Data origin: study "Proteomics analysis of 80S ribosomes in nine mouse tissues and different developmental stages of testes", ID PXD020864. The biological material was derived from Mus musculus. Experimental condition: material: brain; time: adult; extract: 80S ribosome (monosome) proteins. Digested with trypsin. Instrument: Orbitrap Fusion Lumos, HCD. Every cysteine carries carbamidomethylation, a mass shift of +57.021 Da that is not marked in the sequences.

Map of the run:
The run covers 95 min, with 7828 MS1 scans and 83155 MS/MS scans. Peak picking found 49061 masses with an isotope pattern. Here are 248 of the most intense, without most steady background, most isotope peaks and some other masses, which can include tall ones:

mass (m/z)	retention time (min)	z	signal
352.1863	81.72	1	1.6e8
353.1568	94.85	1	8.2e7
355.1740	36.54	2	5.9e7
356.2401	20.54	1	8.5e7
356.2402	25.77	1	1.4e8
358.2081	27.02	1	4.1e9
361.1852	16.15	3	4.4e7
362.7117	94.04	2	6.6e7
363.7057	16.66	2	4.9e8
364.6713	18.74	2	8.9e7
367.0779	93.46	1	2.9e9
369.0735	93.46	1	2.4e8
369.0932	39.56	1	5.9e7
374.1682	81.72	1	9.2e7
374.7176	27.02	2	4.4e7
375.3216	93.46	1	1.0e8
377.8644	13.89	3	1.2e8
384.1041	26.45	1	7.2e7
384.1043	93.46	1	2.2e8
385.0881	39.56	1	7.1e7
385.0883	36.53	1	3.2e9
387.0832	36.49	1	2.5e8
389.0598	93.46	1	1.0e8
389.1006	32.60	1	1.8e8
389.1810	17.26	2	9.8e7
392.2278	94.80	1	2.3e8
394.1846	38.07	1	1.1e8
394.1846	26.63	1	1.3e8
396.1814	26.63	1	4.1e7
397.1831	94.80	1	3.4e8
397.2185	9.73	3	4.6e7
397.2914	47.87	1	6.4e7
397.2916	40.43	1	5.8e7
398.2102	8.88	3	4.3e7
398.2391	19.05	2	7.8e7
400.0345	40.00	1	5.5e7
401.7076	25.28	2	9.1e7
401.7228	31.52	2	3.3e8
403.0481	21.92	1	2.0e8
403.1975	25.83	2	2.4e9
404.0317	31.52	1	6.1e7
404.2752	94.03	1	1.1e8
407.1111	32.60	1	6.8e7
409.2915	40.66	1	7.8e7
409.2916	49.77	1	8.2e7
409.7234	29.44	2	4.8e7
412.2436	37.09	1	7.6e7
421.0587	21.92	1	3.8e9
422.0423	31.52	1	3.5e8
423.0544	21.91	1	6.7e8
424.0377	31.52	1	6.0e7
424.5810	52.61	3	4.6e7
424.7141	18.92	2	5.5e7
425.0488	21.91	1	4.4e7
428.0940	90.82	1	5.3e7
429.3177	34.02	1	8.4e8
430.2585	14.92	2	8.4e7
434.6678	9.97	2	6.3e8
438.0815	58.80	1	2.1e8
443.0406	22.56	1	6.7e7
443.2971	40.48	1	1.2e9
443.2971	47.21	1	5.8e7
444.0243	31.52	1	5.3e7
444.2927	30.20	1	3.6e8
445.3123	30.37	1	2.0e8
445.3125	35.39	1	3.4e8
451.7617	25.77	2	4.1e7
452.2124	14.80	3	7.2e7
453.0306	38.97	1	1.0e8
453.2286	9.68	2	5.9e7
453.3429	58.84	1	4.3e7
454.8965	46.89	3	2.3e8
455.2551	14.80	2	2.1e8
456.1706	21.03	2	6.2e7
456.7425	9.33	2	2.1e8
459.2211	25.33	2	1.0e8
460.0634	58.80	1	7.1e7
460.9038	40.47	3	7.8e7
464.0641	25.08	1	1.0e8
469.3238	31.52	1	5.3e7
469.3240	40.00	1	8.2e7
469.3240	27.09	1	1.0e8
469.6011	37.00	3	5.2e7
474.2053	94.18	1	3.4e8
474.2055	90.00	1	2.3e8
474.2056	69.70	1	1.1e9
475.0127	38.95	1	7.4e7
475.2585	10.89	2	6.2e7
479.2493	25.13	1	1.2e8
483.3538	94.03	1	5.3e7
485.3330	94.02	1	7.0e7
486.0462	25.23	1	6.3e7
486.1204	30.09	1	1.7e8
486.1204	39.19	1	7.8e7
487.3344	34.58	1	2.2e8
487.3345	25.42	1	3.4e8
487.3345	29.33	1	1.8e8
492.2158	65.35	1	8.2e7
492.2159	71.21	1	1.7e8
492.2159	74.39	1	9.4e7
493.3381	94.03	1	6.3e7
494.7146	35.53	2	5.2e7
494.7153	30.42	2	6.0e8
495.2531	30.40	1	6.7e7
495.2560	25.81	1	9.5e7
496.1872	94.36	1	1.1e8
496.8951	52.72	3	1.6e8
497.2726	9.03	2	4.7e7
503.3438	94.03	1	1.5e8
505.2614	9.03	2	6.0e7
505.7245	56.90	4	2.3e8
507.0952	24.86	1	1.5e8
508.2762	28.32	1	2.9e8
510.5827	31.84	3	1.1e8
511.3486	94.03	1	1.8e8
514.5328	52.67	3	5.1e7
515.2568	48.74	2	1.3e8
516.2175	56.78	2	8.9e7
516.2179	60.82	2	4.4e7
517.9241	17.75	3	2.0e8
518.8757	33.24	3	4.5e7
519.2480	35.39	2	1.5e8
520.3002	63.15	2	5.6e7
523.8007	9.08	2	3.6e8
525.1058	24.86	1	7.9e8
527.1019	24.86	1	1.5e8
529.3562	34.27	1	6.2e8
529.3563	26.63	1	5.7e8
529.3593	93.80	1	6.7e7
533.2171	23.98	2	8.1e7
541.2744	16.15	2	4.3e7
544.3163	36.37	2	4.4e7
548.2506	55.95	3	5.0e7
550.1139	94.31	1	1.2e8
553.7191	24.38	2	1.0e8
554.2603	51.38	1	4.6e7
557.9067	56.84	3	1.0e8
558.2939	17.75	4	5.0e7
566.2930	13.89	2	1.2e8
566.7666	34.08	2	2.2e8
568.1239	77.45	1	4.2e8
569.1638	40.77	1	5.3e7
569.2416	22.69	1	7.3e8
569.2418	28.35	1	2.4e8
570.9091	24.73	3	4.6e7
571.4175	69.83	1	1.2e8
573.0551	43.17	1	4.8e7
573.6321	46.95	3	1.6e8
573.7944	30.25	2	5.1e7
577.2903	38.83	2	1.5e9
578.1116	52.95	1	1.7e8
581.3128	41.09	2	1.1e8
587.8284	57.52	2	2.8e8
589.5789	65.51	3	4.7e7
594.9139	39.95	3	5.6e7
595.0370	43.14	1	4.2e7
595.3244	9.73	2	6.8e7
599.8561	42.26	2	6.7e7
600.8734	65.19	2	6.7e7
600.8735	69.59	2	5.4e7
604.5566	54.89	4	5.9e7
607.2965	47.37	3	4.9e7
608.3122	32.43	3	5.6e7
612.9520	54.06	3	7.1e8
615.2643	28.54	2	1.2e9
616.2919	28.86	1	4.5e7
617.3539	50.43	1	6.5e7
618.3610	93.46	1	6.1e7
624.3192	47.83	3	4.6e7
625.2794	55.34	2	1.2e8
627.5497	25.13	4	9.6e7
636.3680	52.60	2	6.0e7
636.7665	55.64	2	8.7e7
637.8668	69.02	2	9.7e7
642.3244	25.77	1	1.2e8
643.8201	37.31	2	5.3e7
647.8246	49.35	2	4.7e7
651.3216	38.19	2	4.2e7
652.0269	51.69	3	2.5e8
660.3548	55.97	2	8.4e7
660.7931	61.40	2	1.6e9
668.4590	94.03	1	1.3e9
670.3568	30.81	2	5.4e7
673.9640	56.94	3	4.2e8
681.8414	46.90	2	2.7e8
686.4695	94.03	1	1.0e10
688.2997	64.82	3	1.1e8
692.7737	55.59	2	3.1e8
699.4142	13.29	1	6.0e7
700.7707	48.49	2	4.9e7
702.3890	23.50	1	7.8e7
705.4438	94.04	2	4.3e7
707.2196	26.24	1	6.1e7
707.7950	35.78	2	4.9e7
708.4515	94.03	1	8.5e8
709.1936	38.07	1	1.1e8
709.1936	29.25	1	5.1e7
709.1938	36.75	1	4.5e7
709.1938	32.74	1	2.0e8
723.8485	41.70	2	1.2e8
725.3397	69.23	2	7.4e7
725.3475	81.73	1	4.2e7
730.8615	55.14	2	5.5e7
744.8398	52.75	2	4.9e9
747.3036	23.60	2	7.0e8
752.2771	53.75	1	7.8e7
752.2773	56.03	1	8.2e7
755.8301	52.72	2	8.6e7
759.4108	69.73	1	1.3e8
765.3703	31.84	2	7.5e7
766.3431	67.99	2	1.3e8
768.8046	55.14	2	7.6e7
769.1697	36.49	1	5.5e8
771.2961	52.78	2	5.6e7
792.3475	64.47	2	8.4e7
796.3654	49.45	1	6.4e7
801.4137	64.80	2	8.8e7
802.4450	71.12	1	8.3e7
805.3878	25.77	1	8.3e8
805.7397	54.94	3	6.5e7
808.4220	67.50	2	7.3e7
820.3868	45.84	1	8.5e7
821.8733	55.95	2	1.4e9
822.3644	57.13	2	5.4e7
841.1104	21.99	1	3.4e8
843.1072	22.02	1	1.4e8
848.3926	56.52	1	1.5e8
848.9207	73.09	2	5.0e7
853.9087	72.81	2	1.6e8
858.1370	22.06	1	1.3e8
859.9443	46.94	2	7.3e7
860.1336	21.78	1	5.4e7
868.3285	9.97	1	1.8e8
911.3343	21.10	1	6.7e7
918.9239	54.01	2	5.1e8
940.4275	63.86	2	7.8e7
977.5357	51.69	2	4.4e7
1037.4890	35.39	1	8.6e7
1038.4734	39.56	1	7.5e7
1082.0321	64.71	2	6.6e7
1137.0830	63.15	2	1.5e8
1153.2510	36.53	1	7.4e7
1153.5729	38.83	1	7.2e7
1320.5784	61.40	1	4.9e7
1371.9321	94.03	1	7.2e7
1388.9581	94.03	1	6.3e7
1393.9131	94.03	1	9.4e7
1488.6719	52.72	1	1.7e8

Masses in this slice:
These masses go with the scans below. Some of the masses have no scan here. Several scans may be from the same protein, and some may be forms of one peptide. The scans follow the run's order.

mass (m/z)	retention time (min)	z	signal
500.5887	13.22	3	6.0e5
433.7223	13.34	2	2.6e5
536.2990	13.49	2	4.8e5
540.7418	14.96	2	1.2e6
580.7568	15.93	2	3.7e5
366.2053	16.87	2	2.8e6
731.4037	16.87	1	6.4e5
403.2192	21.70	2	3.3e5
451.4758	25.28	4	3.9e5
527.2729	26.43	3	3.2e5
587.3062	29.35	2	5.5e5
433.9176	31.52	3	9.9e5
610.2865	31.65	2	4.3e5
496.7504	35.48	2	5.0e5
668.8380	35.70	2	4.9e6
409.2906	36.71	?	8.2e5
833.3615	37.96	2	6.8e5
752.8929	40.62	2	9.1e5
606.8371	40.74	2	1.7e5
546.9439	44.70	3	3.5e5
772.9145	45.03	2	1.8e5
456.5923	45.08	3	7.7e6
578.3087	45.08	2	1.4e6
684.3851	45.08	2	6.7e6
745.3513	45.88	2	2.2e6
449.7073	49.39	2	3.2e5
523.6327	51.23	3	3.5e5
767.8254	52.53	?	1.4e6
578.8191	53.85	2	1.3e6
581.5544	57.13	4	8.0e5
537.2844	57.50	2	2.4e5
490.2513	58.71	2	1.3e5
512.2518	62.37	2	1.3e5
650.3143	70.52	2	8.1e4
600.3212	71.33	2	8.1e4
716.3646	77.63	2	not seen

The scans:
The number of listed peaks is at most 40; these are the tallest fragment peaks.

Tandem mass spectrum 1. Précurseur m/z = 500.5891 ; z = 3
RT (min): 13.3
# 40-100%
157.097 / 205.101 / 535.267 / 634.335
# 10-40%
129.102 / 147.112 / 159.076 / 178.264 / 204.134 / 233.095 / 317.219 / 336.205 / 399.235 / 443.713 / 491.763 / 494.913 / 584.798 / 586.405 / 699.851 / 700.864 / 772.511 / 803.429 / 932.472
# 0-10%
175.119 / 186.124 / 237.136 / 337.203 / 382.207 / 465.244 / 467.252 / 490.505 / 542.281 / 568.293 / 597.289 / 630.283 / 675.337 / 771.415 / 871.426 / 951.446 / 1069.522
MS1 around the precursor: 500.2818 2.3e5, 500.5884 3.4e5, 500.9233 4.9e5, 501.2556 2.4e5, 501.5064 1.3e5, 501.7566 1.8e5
Leading candidate: TMVVHEKQDDLGK, confident
Assignments:
129.102  y(1)-H2O
147.112  y(1)
186.124  y(2)-H2O
204.134  y(2)
205.101  a(2)
233.095  b(2)
237.136  VH internal
317.219  y(3)
336.205  VVH internal
465.244  VVHE internal
494.913  precursor-NH3+++
535.267  y(9)++
568.293  b(5)
584.798  y(10)++
634.335  y(11)++
675.337  y(6)
699.851  y(12)++
803.429  y(7)
932.472  y(8)
1069.522  y(9)

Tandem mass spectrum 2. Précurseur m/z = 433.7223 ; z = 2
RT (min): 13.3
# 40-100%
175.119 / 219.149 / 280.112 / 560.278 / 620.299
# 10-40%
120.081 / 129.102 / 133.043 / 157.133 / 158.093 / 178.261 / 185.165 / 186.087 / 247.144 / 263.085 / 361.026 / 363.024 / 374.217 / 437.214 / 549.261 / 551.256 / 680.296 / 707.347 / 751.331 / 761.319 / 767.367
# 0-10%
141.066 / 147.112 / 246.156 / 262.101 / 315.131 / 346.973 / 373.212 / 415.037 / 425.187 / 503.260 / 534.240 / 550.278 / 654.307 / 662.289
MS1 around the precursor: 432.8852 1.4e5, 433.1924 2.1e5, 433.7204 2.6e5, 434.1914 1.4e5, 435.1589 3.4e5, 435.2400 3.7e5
Leading candidate: VFASSAER, likely
Assignments:
120.081  Imm-F
158.093  y(1)-NH3
175.119  y(1)
219.149  a(2)
247.144  b(2)
549.261  y(5)
620.299  y(6)
767.367  y(7)
Probable co-eluting peptide: CFGEQAR [z=2] - y(2) 246.156, y(3) 374.217, y(4) 503.260, y(5) 560.278, y(6) 707.347

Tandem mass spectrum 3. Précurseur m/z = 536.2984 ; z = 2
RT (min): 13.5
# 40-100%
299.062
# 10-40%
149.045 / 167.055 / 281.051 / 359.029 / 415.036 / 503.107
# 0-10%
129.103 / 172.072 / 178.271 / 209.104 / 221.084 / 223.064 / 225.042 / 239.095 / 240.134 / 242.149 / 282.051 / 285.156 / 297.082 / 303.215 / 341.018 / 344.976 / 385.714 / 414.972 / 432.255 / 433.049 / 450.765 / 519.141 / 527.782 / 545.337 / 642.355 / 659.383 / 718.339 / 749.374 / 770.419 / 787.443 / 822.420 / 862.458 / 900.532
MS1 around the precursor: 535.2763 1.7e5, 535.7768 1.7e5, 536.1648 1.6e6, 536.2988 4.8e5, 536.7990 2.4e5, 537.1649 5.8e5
Leading candidate: GNLQNLERK, probable
Assignments:
129.103  y(1)-H2O
172.072  b(2)
285.156  b(3)
303.215  y(2)
385.714  y(6)-NH3++
432.255  y(3)
450.765  y(7)++
527.782  precursor-NH3++
545.337  y(4)
642.355  y(5)-NH3
659.383  y(5)
770.419  y(6)-NH3
787.443  y(6)
900.532  y(7)

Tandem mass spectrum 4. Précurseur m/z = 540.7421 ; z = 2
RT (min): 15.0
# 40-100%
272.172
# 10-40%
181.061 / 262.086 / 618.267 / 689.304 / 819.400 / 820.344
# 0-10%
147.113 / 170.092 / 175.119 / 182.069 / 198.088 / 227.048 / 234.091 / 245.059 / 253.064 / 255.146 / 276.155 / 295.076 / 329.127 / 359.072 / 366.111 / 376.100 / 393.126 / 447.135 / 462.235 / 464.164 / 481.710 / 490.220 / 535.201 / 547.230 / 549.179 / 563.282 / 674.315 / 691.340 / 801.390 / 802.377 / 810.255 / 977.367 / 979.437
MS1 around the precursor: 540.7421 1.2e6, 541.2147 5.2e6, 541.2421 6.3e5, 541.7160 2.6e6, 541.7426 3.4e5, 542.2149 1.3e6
Leading candidate: TCQQTWEK, confident
Assignments:
147.113  y(1)
234.091  a(2)
262.086  b(2)
276.155  y(2)
462.235  y(3)
481.710  y(7)-NH3++
490.220  y(7)++
563.282  y(4)
674.315  y(5)-NH3
691.340  y(5)
801.390  y(6)-H2O
802.377  y(6)-NH3
819.400  y(6)
979.437  y(7)
Probable co-eluting peptide: NM[+15.9949]MAACDPR [z=2] - y(1) 175.119, y(2) 272.172, b(3) 393.126, b(4) 464.164, b(5) 535.201, y(4) 547.230, y(5) 618.267, y(6) 689.304, b(7) 810.255, y(7) 820.344

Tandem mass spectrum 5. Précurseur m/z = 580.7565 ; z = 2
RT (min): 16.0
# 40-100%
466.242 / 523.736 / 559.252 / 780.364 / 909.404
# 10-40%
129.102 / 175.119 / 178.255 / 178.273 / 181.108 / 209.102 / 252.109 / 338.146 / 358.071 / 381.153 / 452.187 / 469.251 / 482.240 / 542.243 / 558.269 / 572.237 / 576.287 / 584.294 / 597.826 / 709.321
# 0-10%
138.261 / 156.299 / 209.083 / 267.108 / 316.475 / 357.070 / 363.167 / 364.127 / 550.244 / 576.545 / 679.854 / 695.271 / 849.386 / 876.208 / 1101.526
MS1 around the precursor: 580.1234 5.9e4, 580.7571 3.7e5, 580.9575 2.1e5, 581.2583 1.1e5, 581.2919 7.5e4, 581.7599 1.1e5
Leading candidate: [+43.0058]-AHEAQDAGYR, probable
Assignments:
175.119  y(1)
252.109  b(2)
267.108  HE internal
338.146  HEA internal
381.153  b(3)
452.187  b(4)
466.242  y(4)
523.736  y(9)++
572.237  precursor-NH3++
695.271  b(6)
709.321  y(6)
780.364  y(7)
909.404  y(8)

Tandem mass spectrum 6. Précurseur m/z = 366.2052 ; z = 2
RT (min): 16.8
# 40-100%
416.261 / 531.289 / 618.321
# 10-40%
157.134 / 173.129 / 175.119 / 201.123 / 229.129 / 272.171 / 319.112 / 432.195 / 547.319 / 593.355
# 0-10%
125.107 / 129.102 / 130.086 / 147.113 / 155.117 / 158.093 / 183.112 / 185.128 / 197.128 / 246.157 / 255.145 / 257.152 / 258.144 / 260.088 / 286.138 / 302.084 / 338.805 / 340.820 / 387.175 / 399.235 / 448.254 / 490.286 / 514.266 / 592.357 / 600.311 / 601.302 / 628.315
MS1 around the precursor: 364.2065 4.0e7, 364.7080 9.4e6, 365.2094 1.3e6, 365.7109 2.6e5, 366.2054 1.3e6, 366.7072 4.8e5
Leading candidate: ISGDLAR, confident
Assignments:
157.134  LA-CO internal
158.093  y(1)-NH3
173.129  a(2)
175.119  y(1)
183.112  b(2)-H2O
185.128  LA internal
201.123  b(2)
229.129  y(2)-NH3
246.157  y(2)
258.144  b(3)
260.088  SGD internal
286.138  GDL internal
514.266  y(5)-NH3
531.289  y(5)
600.311  y(6)-H2O
618.321  y(6)

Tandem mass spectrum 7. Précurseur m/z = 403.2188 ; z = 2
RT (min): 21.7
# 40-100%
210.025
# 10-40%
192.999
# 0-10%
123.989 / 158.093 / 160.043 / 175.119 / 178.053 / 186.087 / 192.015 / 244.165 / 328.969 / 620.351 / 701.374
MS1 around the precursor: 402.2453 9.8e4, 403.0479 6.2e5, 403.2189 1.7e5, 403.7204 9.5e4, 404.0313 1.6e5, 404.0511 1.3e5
Leading candidate: NAGQIFR, probable
Assignments:
158.093  a(2)
175.119  y(1)
186.087  b(2)
620.351  y(5)

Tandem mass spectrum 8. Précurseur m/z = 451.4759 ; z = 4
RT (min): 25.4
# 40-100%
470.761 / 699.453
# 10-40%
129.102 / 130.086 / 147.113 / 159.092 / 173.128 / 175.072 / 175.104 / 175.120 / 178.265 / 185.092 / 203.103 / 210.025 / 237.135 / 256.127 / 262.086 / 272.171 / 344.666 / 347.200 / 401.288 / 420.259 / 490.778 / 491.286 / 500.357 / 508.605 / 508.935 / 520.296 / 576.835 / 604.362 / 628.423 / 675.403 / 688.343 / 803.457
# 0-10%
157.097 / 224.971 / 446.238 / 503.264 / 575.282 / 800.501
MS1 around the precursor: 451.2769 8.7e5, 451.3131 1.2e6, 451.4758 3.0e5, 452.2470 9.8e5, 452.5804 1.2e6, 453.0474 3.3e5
Leading candidate: TCQQTWEKLHAATTK, probable
Assignments:
129.102  y(1)-H2O
130.086  y(1)-NH3
147.113  y(1)
159.092  Imm-W
175.104  y(3)++
237.135  y(5)-H2O++
262.086  b(2)
490.778  y(9)-H2O++
491.286  y(5)
Probable co-eluting peptide: TTAQVLIR [z=2] - y(1) 175.120, b(2) 203.103, y(3) 401.288, y(4) 500.357, y(6) 699.453, y(7) 800.501

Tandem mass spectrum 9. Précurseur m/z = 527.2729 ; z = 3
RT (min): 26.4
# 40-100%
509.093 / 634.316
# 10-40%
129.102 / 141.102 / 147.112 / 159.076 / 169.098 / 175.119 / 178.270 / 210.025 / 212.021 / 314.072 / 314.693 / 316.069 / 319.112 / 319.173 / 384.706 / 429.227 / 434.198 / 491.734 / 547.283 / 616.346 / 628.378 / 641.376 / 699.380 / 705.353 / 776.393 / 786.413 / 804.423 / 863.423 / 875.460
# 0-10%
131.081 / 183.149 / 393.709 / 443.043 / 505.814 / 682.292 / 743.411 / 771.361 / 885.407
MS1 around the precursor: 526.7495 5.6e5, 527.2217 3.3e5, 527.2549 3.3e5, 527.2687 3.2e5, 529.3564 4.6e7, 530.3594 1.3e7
Leading candidate: SRTASLTSAASIDGSR, confident
Assignments:
175.119  y(1)
319.173  y(3)
393.709  b(8)-H2O++
429.227  b(9)-H2O++
434.198  y(4)
547.283  y(5)
616.346  b(6)
634.316  y(6)
699.380  b(7)-H2O
705.353  y(7)
776.393  y(8)
786.413  b(8)-H2O
804.423  b(8)
863.423  y(9)
875.460  b(9)

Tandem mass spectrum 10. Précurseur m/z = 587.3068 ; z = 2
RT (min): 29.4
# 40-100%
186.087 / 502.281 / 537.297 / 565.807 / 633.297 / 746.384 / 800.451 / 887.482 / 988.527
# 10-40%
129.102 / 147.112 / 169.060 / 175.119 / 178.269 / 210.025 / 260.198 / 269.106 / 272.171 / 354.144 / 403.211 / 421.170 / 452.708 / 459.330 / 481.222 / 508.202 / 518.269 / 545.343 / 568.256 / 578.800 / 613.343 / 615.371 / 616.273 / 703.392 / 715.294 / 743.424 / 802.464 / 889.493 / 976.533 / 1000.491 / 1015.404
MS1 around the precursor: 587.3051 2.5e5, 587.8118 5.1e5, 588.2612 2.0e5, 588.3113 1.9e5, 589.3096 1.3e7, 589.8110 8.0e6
Leading candidate: GQTSGQIVMPR, confident
Assignments:
169.060  b(2)-NH3
175.119  y(1)
186.087  b(2)
272.171  y(2)
403.211  y(3)
502.281  y(4)
578.800  precursor-NH3++
615.371  y(5)
743.424  y(6)
800.451  y(7)
887.482  y(8)
988.527  y(9)

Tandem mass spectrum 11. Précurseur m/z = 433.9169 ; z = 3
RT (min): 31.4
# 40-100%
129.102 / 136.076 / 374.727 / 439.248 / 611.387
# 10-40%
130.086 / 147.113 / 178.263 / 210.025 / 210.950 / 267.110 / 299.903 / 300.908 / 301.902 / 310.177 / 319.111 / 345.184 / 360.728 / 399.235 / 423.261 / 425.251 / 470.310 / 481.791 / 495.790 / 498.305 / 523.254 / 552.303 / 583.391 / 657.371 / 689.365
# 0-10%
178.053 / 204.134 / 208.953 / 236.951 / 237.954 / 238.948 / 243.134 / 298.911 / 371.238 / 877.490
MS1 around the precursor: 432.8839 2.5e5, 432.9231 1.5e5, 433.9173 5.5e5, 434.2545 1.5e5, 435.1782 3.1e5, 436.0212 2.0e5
Leading candidate: LREVLHELYK, confident
Assignments:
129.102  y(1)-H2O
130.086  y(1)-NH3
136.076  Imm-Y
147.113  y(1)
243.134  EL internal
267.110  HE internal
310.177  y(2)
345.184  y(5)++
371.238  a(3)
374.727  b(6)++
399.235  b(3)
423.261  y(3)
439.248  b(7)++
470.310  a(4)
495.790  b(8)++
498.305  b(4)
552.303  y(4)
583.391  a(5)
611.387  b(5)
689.365  y(5)
877.490  b(7)

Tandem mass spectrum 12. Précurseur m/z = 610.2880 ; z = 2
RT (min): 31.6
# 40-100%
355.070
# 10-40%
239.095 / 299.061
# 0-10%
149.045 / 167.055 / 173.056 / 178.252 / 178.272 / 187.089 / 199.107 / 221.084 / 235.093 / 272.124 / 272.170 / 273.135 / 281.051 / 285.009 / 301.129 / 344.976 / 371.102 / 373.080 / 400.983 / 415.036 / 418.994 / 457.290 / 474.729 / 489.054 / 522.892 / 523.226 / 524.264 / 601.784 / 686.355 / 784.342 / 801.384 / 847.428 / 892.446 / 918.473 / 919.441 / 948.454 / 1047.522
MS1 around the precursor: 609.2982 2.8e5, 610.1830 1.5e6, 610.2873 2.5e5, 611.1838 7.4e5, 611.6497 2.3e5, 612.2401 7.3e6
Leading candidate: [+43.0058]-EVFDNDGKPR, probable
Assignments:
173.056  b(1)
272.124  b(2)
272.170  y(2)
457.290  y(4)
474.729  y(8)++
523.226  b(9)++
524.264  y(9)++
686.355  y(6)
801.384  y(7)
948.454  y(8)
1047.522  y(9)

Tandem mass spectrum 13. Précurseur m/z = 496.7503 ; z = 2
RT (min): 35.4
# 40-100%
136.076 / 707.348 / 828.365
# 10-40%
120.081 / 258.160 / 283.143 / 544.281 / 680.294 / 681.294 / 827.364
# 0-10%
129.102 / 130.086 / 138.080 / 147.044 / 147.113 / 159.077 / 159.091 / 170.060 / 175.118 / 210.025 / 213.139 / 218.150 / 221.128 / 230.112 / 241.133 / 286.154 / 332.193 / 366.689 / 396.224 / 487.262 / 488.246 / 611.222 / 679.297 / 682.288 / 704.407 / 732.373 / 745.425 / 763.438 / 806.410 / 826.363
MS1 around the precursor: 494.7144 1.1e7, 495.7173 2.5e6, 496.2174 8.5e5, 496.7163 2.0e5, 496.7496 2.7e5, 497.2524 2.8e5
Leading candidate: WVYGPGGTR, confident
Assignments:
136.076  Imm-Y
159.077  GT internal
159.091  Imm-W
175.118  y(1)
258.160  a(2)
286.154  b(2)
487.262  y(5)
544.281  y(6)
707.348  y(7)
806.410  y(8)

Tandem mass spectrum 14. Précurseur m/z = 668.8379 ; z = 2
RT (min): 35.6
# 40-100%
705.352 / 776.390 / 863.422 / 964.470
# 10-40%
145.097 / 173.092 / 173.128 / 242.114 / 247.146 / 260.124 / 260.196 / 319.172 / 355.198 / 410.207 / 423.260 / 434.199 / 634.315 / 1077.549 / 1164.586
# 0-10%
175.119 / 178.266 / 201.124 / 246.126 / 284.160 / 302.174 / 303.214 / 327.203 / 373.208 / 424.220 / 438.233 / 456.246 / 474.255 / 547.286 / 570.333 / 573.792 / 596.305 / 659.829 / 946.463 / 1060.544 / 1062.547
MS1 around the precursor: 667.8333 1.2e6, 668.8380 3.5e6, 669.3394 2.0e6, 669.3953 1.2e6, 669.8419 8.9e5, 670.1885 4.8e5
Relative to scan 9, this peptide measures about 243.14 Da lighter. Recurring here: scan 9's y(1), y(3), y(4), y(5), y(6), y(7), y(8) and y(9). Shifted by that mass: scan 9's b(6) to 373.208 (b(4) here).
Leading candidate: TASLTSAASIDGSR, confident
Assignments:
145.097  a(2)
173.092  b(2)
173.128  SL-CO internal
175.119  y(1)
201.124  SL internal
242.114  b(3)-H2O
260.124  b(3)
284.160  SLT-H2O internal
302.174  SLT internal
319.172  y(3)
355.198  b(4)-H2O
373.208  b(4)
434.199  y(4)
456.246  b(5)-H2O
474.255  b(5)
547.286  y(5)
573.792  y(12)-H2O++
634.315  y(6)
659.829  precursor-H2O++
705.352  y(7)
776.390  y(8)
863.422  y(9)
946.463  y(10)-H2O
964.470  y(10)
1077.549  y(11)
1164.586  y(12)

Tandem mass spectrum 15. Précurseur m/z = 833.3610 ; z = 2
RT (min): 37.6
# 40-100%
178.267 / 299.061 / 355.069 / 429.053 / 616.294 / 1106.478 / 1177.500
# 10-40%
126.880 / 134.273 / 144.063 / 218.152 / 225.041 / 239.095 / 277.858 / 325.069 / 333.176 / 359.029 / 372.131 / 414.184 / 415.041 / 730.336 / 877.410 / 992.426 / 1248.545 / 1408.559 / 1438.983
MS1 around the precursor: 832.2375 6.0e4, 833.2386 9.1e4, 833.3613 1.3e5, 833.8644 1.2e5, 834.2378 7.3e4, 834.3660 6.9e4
Leading candidate: GTVCAANDFNPDADAK, confident
Assignments:
218.152  y(2)
333.176  y(3)
616.294  y(6)
730.336  y(7)
877.410  y(8)
992.426  y(9)
1106.478  y(10)
1177.500  y(11)
1248.545  y(12)
1408.559  y(13)

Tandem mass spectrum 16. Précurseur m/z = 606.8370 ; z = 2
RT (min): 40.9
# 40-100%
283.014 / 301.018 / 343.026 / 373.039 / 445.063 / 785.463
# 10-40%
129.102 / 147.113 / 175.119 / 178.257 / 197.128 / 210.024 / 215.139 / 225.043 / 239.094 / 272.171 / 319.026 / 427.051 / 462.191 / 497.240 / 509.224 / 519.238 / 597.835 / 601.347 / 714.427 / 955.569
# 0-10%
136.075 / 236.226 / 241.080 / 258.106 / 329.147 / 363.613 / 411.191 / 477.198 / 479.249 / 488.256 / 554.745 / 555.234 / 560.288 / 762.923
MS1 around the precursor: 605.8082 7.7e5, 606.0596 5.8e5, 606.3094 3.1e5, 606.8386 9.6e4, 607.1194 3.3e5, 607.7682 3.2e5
Leading candidate: QEAVALLQGQR, confident
Assignments:
175.119  y(1)
241.080  b(2)-NH3
258.106  b(2)
329.147  b(3)
411.191  b(4)-NH3
488.256  y(4)
597.835  precursor-H2O++
601.347  y(5)
714.427  y(6)
785.463  y(7)
955.569  y(9)

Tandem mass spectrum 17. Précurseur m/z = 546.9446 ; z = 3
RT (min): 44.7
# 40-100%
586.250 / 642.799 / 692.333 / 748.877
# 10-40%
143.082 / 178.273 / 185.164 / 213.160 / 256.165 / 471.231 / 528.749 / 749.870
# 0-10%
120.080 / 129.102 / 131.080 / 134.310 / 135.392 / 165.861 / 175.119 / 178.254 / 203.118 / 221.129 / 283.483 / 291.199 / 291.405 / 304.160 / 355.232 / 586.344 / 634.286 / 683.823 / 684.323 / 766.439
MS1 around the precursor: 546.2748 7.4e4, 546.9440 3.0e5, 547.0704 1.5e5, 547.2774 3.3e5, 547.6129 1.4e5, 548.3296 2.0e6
Leading candidate: [+43.0058]-VLVLDDTNHERER, probable
Assignments:
143.082  b(1)
175.119  y(1)
185.164  LV-CO internal
213.160  LV internal
256.165  b(2)
304.160  y(2)
355.232  b(3)
471.231  y(7)++
528.749  y(8)++
586.250  y(9)++
634.286  y(10)-NH3++
642.799  y(10)++
683.823  y(11)-NH3++
684.323  y(11)-NH3++ isotope
692.333  y(11)++
748.877  y(12)++

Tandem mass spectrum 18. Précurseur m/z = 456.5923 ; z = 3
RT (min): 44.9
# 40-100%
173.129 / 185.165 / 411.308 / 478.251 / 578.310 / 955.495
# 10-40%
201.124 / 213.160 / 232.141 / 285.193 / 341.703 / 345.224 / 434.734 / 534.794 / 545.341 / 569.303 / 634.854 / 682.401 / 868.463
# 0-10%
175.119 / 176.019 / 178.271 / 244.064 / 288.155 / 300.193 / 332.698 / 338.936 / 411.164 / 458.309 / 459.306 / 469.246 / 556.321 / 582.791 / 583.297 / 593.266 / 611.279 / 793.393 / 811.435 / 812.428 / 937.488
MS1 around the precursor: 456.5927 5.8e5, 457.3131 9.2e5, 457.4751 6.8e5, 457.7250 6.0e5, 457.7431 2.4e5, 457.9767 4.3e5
Leading candidate: VISLSGEHSIIGR, confident
Assignments:
173.129  IS-CO internal
175.119  y(1)
185.165  a(2)
201.124  IS internal
213.160  b(2)
232.141  y(2)
288.155  SLS internal
300.193  b(3)
332.698  y(6)-H2O++
341.703  y(6)++
345.224  y(3)
411.164  SGEH internal
434.734  y(8)++
458.309  y(4)
469.246  y(9)-H2O++
478.251  y(9)++
534.794  y(10)++
545.341  y(5)
569.303  y(11)-H2O++
578.310  y(11)++
634.854  y(12)++
682.401  y(6)
811.435  y(7)
868.463  y(8)
937.488  y(9)-H2O
955.495  y(9)

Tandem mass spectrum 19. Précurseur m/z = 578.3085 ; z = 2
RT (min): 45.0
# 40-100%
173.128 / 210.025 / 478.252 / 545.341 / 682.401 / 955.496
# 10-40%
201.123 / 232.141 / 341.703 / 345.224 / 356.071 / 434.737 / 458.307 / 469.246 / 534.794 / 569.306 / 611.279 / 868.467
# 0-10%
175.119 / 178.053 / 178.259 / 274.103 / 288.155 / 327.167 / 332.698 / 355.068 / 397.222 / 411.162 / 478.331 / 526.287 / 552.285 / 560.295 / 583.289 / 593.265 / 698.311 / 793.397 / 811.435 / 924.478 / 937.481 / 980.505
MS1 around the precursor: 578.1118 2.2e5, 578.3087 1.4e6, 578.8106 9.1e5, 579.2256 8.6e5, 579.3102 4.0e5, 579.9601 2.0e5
Against scan 18, the neutral mass is about 212.15 Da lighter. The two peak together, so the shorter may have broken off the longer in the ion source. Shared peaks include scan 18's y(6), y(6)++, y(7), y(8), y(8)++, y(9), y(9)++ and y(10)++.
Leading candidate: SLSGEHSIIGR, confident
Assignments:
173.128  a(2)
175.119  y(1)
201.123  b(2)
232.141  y(2)
274.103  SGE internal
288.155  b(3)
327.167  b(4)-H2O
332.698  y(6)-H2O++
341.703  y(6)++
345.224  y(3)
397.222  y(7)-H2O++
411.162  SGEH internal
434.737  y(8)++
458.307  y(4)
469.246  y(9)-H2O++
478.252  y(9)++
534.794  y(10)++
545.341  y(5)
569.306  precursor-H2O++
593.265  b(6)-H2O
611.279  b(6)
682.401  y(6)
698.311  b(7)
811.435  y(7)
868.467  y(8)
924.478  b(9)
937.481  y(9)-H2O
955.496  y(9)

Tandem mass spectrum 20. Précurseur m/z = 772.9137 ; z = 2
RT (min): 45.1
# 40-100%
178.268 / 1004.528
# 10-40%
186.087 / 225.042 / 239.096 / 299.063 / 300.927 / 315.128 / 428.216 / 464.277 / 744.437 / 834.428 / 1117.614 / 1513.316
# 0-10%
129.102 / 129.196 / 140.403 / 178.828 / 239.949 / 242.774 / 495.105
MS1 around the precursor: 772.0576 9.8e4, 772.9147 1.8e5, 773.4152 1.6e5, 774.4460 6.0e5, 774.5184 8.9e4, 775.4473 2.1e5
Leading candidate: GQELIGLMANSQKR, probable
Assignments:
186.087  b(2)
315.128  b(3)
428.216  b(4)
834.428  y(7)
1004.528  y(9)
1117.614  y(10)

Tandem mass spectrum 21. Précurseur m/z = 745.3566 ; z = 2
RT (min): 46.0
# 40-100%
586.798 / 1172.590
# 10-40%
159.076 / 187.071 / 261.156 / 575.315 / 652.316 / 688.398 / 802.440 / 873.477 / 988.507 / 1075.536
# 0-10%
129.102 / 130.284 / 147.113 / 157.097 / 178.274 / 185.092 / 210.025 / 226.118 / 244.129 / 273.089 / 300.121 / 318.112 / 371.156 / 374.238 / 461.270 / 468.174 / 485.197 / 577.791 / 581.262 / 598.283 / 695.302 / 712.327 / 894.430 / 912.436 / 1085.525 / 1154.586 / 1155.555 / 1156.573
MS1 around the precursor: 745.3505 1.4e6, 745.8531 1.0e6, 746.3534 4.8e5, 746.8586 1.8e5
Leading candidate: DAMPSDANLNSINK, probable
Assignments:
129.102  y(1)-H2O
147.113  y(1)
157.097  PS-CO internal
159.076  a(2)
185.092  PS internal
187.071  b(2)
244.129  y(2)-NH3
261.156  y(2)
300.121  PSD internal
318.112  b(3)
371.156  PSDA internal
374.238  y(3)
461.270  y(4)
485.197  PSDAN internal
575.315  y(5)
577.791  y(11)-H2O++
586.798  y(11)++
598.283  PSDANL internal
652.316  y(12)++
688.398  y(6)
802.440  y(7)
873.477  y(8)
988.507  y(9)
1075.536  y(10)
1154.586  y(11)-H2O
1155.555  y(11)-NH3
1172.590  y(11)

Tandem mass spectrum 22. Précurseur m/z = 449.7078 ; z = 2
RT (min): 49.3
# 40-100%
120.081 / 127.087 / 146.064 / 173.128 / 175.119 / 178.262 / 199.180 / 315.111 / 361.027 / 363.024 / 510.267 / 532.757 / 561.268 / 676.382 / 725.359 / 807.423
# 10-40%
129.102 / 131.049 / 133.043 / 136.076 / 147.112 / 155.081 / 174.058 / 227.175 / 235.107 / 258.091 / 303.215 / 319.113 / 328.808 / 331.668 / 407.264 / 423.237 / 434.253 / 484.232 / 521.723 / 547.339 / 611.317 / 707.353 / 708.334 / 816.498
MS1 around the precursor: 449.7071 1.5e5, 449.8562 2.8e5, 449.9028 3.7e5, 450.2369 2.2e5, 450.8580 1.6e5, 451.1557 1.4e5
Leading candidate: [+42.0106]-MNTSFTR, confident
Assignments:
120.081  Imm-F
146.064  a(1)
174.058  b(1)
175.119  y(1)
423.237  y(3)
510.267  y(4)
611.317  y(5)
707.353  y(6)-H2O
708.334  y(6)-NH3
725.359  y(6)
Probable co-eluting peptide: LLGPCMEIMKR [z=3] - b(2) 227.175, y(2) 303.215, y(3) 434.253, y(4) 547.339, y(5) 676.382, y(6) 807.423

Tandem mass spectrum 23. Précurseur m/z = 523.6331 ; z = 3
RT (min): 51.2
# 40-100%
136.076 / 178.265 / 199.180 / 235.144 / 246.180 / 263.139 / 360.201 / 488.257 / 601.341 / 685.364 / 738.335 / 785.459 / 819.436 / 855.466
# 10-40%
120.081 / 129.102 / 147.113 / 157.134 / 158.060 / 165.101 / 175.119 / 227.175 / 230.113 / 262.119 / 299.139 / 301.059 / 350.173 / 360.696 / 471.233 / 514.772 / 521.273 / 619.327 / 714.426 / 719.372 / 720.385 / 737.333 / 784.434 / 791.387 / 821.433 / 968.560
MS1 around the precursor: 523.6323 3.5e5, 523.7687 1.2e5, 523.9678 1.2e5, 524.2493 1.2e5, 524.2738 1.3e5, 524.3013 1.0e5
Against scan 16, the neutral mass is about 356.22 Da heavier. The peaks in common include that scan's y(1), y(4), y(5), y(6) and y(7). Moved by the same mass: that scan's b(3) to 685.364 (b(6) here).
Leading candidate: LSRQEAVALLQGQR, confident
Assignments:
175.119  y(1)
360.201  y(3)
471.233  y(4)-NH3
488.257  y(4)
601.341  y(5)
685.364  b(6)
714.426  y(6)
784.434  b(7)
785.459  y(7)
855.466  b(8)
968.560  b(9)

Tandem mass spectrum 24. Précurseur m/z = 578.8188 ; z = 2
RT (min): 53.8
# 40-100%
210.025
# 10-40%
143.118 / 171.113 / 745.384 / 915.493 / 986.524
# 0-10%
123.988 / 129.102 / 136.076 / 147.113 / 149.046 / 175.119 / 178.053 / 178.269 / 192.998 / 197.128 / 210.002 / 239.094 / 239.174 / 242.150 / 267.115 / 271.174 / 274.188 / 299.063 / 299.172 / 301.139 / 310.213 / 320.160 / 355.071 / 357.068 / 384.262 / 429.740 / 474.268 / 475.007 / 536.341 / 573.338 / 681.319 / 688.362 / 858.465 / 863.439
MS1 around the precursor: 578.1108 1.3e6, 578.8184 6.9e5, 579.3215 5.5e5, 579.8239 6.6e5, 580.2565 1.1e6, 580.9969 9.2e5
Leading candidate: GIAGLGDVAEVR, confident
Assignments:
143.118  a(2)
171.113  b(2)
175.119  y(1)
242.150  b(3)
274.188  y(2)
299.172  b(4)
429.740  y(8)++
474.268  y(4)
573.338  y(5)
688.362  y(6)
745.384  y(7)
858.465  y(8)
915.493  y(9)
986.524  y(10)

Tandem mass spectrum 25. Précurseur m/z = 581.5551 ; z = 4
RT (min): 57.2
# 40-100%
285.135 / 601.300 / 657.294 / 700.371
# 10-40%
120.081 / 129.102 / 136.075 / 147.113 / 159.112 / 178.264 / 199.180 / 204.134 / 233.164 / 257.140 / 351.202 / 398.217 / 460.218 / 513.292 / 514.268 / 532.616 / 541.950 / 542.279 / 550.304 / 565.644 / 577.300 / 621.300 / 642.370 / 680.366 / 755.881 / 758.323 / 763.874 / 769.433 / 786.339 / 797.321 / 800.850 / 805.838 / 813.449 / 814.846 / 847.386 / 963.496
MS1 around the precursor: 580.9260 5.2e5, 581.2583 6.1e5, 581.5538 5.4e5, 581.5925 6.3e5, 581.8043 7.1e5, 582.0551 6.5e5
Leading candidate: HFISGDEPKEKLELVSYFGK, confident
Assignments:
120.081  Imm-F
129.102  y(1)-H2O
136.075  Imm-Y
147.113  y(1)
204.134  y(2)
257.140  a(2)
285.135  b(2)
351.202  y(3)
398.217  b(3)
513.292  y(13)+++
514.268  y(4)
541.950  b(14)+++
542.279  b(5)
577.300  precursor-NH3++++
601.300  y(5)
657.294  b(6)
680.366  y(18)+++
700.371  y(6)
755.881  b(13)++
769.433  y(13)++
786.339  b(7)
813.449  y(7)
963.496  y(17)++

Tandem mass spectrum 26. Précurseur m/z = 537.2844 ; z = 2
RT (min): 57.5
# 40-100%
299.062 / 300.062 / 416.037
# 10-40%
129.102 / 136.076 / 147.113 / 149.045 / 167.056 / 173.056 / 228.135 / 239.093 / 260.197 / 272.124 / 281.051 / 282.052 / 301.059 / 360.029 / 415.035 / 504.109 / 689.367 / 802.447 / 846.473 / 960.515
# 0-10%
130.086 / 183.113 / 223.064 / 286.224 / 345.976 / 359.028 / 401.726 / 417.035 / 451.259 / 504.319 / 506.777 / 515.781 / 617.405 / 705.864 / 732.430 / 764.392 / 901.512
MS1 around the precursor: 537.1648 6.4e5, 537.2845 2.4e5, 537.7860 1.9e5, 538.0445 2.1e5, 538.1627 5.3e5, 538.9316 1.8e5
Compared with scan 11, this peptide measures about 226.17 Da lighter. Recurring here: that scan's y(1) and y(5). Shifted by that mass: scan 11's b(3) to 173.056 (b(1) here), b(4) to 272.124 (b(2) here).
Leading candidate: [+43.0058]-EVLHELYK, probable
Assignments:
129.102  y(1)-H2O
130.086  y(1)-NH3
136.076  Imm-Y
147.113  y(1)
173.056  b(1)
272.124  b(2)
401.726  y(6)++
451.259  y(7)++
689.367  y(5)
764.392  b(6)
802.447  y(6)
901.512  y(7)

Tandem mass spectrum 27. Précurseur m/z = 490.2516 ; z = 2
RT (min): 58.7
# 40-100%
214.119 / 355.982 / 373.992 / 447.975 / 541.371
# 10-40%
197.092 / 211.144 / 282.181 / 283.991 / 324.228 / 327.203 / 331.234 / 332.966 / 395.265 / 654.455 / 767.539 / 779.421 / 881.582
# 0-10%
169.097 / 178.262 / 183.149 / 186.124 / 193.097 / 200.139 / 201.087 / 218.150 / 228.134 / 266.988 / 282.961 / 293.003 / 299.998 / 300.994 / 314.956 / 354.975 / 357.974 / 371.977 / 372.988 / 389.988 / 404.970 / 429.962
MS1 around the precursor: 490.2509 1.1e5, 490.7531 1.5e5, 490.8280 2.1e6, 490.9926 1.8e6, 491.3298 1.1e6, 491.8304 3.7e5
Leading candidate: AESAWLFR, possible
Assignments:
201.087  b(2)
779.421  y(6)

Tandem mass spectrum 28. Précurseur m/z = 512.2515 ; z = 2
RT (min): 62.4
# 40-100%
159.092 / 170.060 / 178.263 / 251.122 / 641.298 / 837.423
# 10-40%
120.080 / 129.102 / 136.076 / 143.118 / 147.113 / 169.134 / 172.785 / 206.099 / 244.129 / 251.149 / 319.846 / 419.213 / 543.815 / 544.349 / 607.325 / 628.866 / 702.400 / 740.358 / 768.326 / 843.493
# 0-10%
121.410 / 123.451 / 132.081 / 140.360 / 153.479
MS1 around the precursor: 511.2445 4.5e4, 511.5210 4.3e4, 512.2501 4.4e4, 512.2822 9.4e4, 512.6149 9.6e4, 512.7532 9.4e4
Leading candidate: WPVSMFEK, likely
Assignments:
120.080  Imm-F
129.102  y(1)-H2O
147.113  y(1)
159.092  Imm-W
419.213  y(7)++
641.298  y(5)
837.423  y(7)

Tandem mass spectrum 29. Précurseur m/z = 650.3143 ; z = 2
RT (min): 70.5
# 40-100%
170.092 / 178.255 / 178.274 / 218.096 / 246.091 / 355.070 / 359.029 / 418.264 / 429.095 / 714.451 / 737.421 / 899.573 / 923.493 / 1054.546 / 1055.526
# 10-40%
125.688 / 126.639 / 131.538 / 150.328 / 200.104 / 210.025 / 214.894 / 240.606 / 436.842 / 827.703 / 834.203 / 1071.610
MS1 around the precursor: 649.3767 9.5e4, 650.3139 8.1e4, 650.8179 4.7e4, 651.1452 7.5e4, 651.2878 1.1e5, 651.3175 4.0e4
Leading candidate: NMMWYGVLGTK, probable
Assignments:
218.096  a(2)
246.091  b(2)
418.264  y(4)
737.421  y(7)
923.493  y(8)
1054.546  y(9)

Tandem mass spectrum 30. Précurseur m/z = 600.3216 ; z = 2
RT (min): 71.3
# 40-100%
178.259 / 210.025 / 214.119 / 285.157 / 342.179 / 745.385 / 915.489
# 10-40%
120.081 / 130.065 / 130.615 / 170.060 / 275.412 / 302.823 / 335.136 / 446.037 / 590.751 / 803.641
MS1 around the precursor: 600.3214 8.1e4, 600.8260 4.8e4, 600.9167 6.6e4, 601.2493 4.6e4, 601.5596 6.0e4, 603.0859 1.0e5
Leading candidate: [+43.0058]-GIAGLGDVAEVR, possible
Assignments:
214.119  b(2)
285.157  b(3)
342.179  b(4)
745.385  y(7)
915.489  y(9)

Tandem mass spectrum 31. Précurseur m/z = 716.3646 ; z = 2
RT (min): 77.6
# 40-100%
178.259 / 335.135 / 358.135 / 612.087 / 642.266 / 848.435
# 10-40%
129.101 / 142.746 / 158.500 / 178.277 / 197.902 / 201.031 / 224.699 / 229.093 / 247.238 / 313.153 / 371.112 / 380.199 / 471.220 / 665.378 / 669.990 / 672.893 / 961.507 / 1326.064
Leading candidate: [+43.0058]-GQELIGLMANSQK, possible
Assignments:
129.101  y(1)-H2O
229.093  b(2)
358.135  b(3)
471.220  b(4)
848.435  y(8)
961.507  y(9)

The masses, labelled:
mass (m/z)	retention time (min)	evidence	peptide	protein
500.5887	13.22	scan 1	TMVVHEKQDDLGK	Sod1
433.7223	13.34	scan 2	VFASSAER (uncertain)	Snap47, if the peptide is right
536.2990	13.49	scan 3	GNLQNLERK	Atp6v1c1
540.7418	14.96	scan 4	TCQQTWEK	Atp6v1c1
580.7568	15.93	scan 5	[+43.0058]-AHEAQDAGYR	Ppp3ca (or a close relative)
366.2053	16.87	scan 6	ISGDLAR	Anxa6
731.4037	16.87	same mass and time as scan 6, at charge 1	ISGDLAR	Anxa6
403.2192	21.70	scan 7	NAGQIFR	Synj1
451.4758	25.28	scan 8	TCQQTWEKLHAATTK	Atp6v1c1
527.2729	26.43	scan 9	SRTASLTSAASIDGSR	Ndrg2
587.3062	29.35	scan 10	GQTSGQIVMPR	Itpa
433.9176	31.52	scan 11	LREVLHELYK	Atp6v1c1
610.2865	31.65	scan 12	[+43.0058]-EVFDNDGKPR	Ppp3ca
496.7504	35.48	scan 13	WVYGPGGTR	Dctn3
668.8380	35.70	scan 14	TASLTSAASIDGSR	Ndrg2
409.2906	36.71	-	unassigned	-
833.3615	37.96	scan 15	GTVCAANDFNPDADAK	Anxa6
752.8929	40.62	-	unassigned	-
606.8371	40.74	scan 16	QEAVALLQGQR	Crk
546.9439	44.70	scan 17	[+43.0058]-VLVLDDTNHERER	Cnp
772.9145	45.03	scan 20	GQELIGLMANSQKR	Snap47
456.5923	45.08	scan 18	VISLSGEHSIIGR	Sod1
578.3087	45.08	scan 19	SLSGEHSIIGR	Sod1
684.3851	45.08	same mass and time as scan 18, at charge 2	VISLSGEHSIIGR	Sod1
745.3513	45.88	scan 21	DAMPSDANLNSINK	Ppp3ca
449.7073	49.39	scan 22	[+42.0106]-MNTSFTR	Cnp
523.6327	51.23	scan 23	LSRQEAVALLQGQR	Crk
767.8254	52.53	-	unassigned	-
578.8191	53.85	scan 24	GIAGLGDVAEVR	Pygb
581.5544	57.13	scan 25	HFISGDEPKEKLELVSYFGK	Cnp
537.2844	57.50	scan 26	[+43.0058]-EVLHELYK	Atp6v1c1
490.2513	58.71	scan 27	AESAWLFR (uncertain)	Slc9a6, if the peptide is right
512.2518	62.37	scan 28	WPVSMFEK (uncertain)	Pygb, if the peptide is right
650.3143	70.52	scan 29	NMMWYGVLGTK	Dgkd
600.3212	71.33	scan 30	[+43.0058]-GIAGLGDVAEVR (only a guess)	Pygb, if the peptide is right
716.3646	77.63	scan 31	[+43.0058]-GQELIGLMANSQK (only a guess)	Snap47, if the peptide is right

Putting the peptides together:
- Scans 1, 18 and 19: 3 peptides of Superoxide dismutase [Cu-Zn] (Sod1, P08228). These scans cover residues 104-129 of its 154 residues.
- Scans 3, 4, 8, 11 and 26: 5 peptides of V-type proton ATPase subunit C 1 (Atp6v1c1, Q9Z1G3). These scans cover residues 14-28, 148-156 and 331-340 of its 382 residues.
- Scans 5, 12 and 21: 3 peptides of Protein phosphatase 3 catalytic subunit alpha (Ppp3ca, P63328). These scans cover residues 33-42, 280-289 and 488-501 of its 521 residues. 1 of the peptides could also come from a close relative.
- Scans 6 and 15: 2 peptides of Annexin A6 (Anxa6, P14824). These scans cover residues 355-370 and 421-427 of its 673 residues.
- Scans 9 and 14: 2 peptides of Protein NDRG2 (Ndrg2, Q9QYG0). These scans cover residues 328-343 of its 371 residues.
- Scans 16 and 23: 2 peptides of Adapter molecule crk (Crk, Q64010). These scans cover residues 18-31 of its 304 residues.
- Scans 17, 22 and 25: 3 peptides of 2',3'-cyclic-nucleotide 3'-phosphodiesterase (Cnp, P16330). These scans cover residues 1-7, 117-129 and 224-243 of its 420 residues.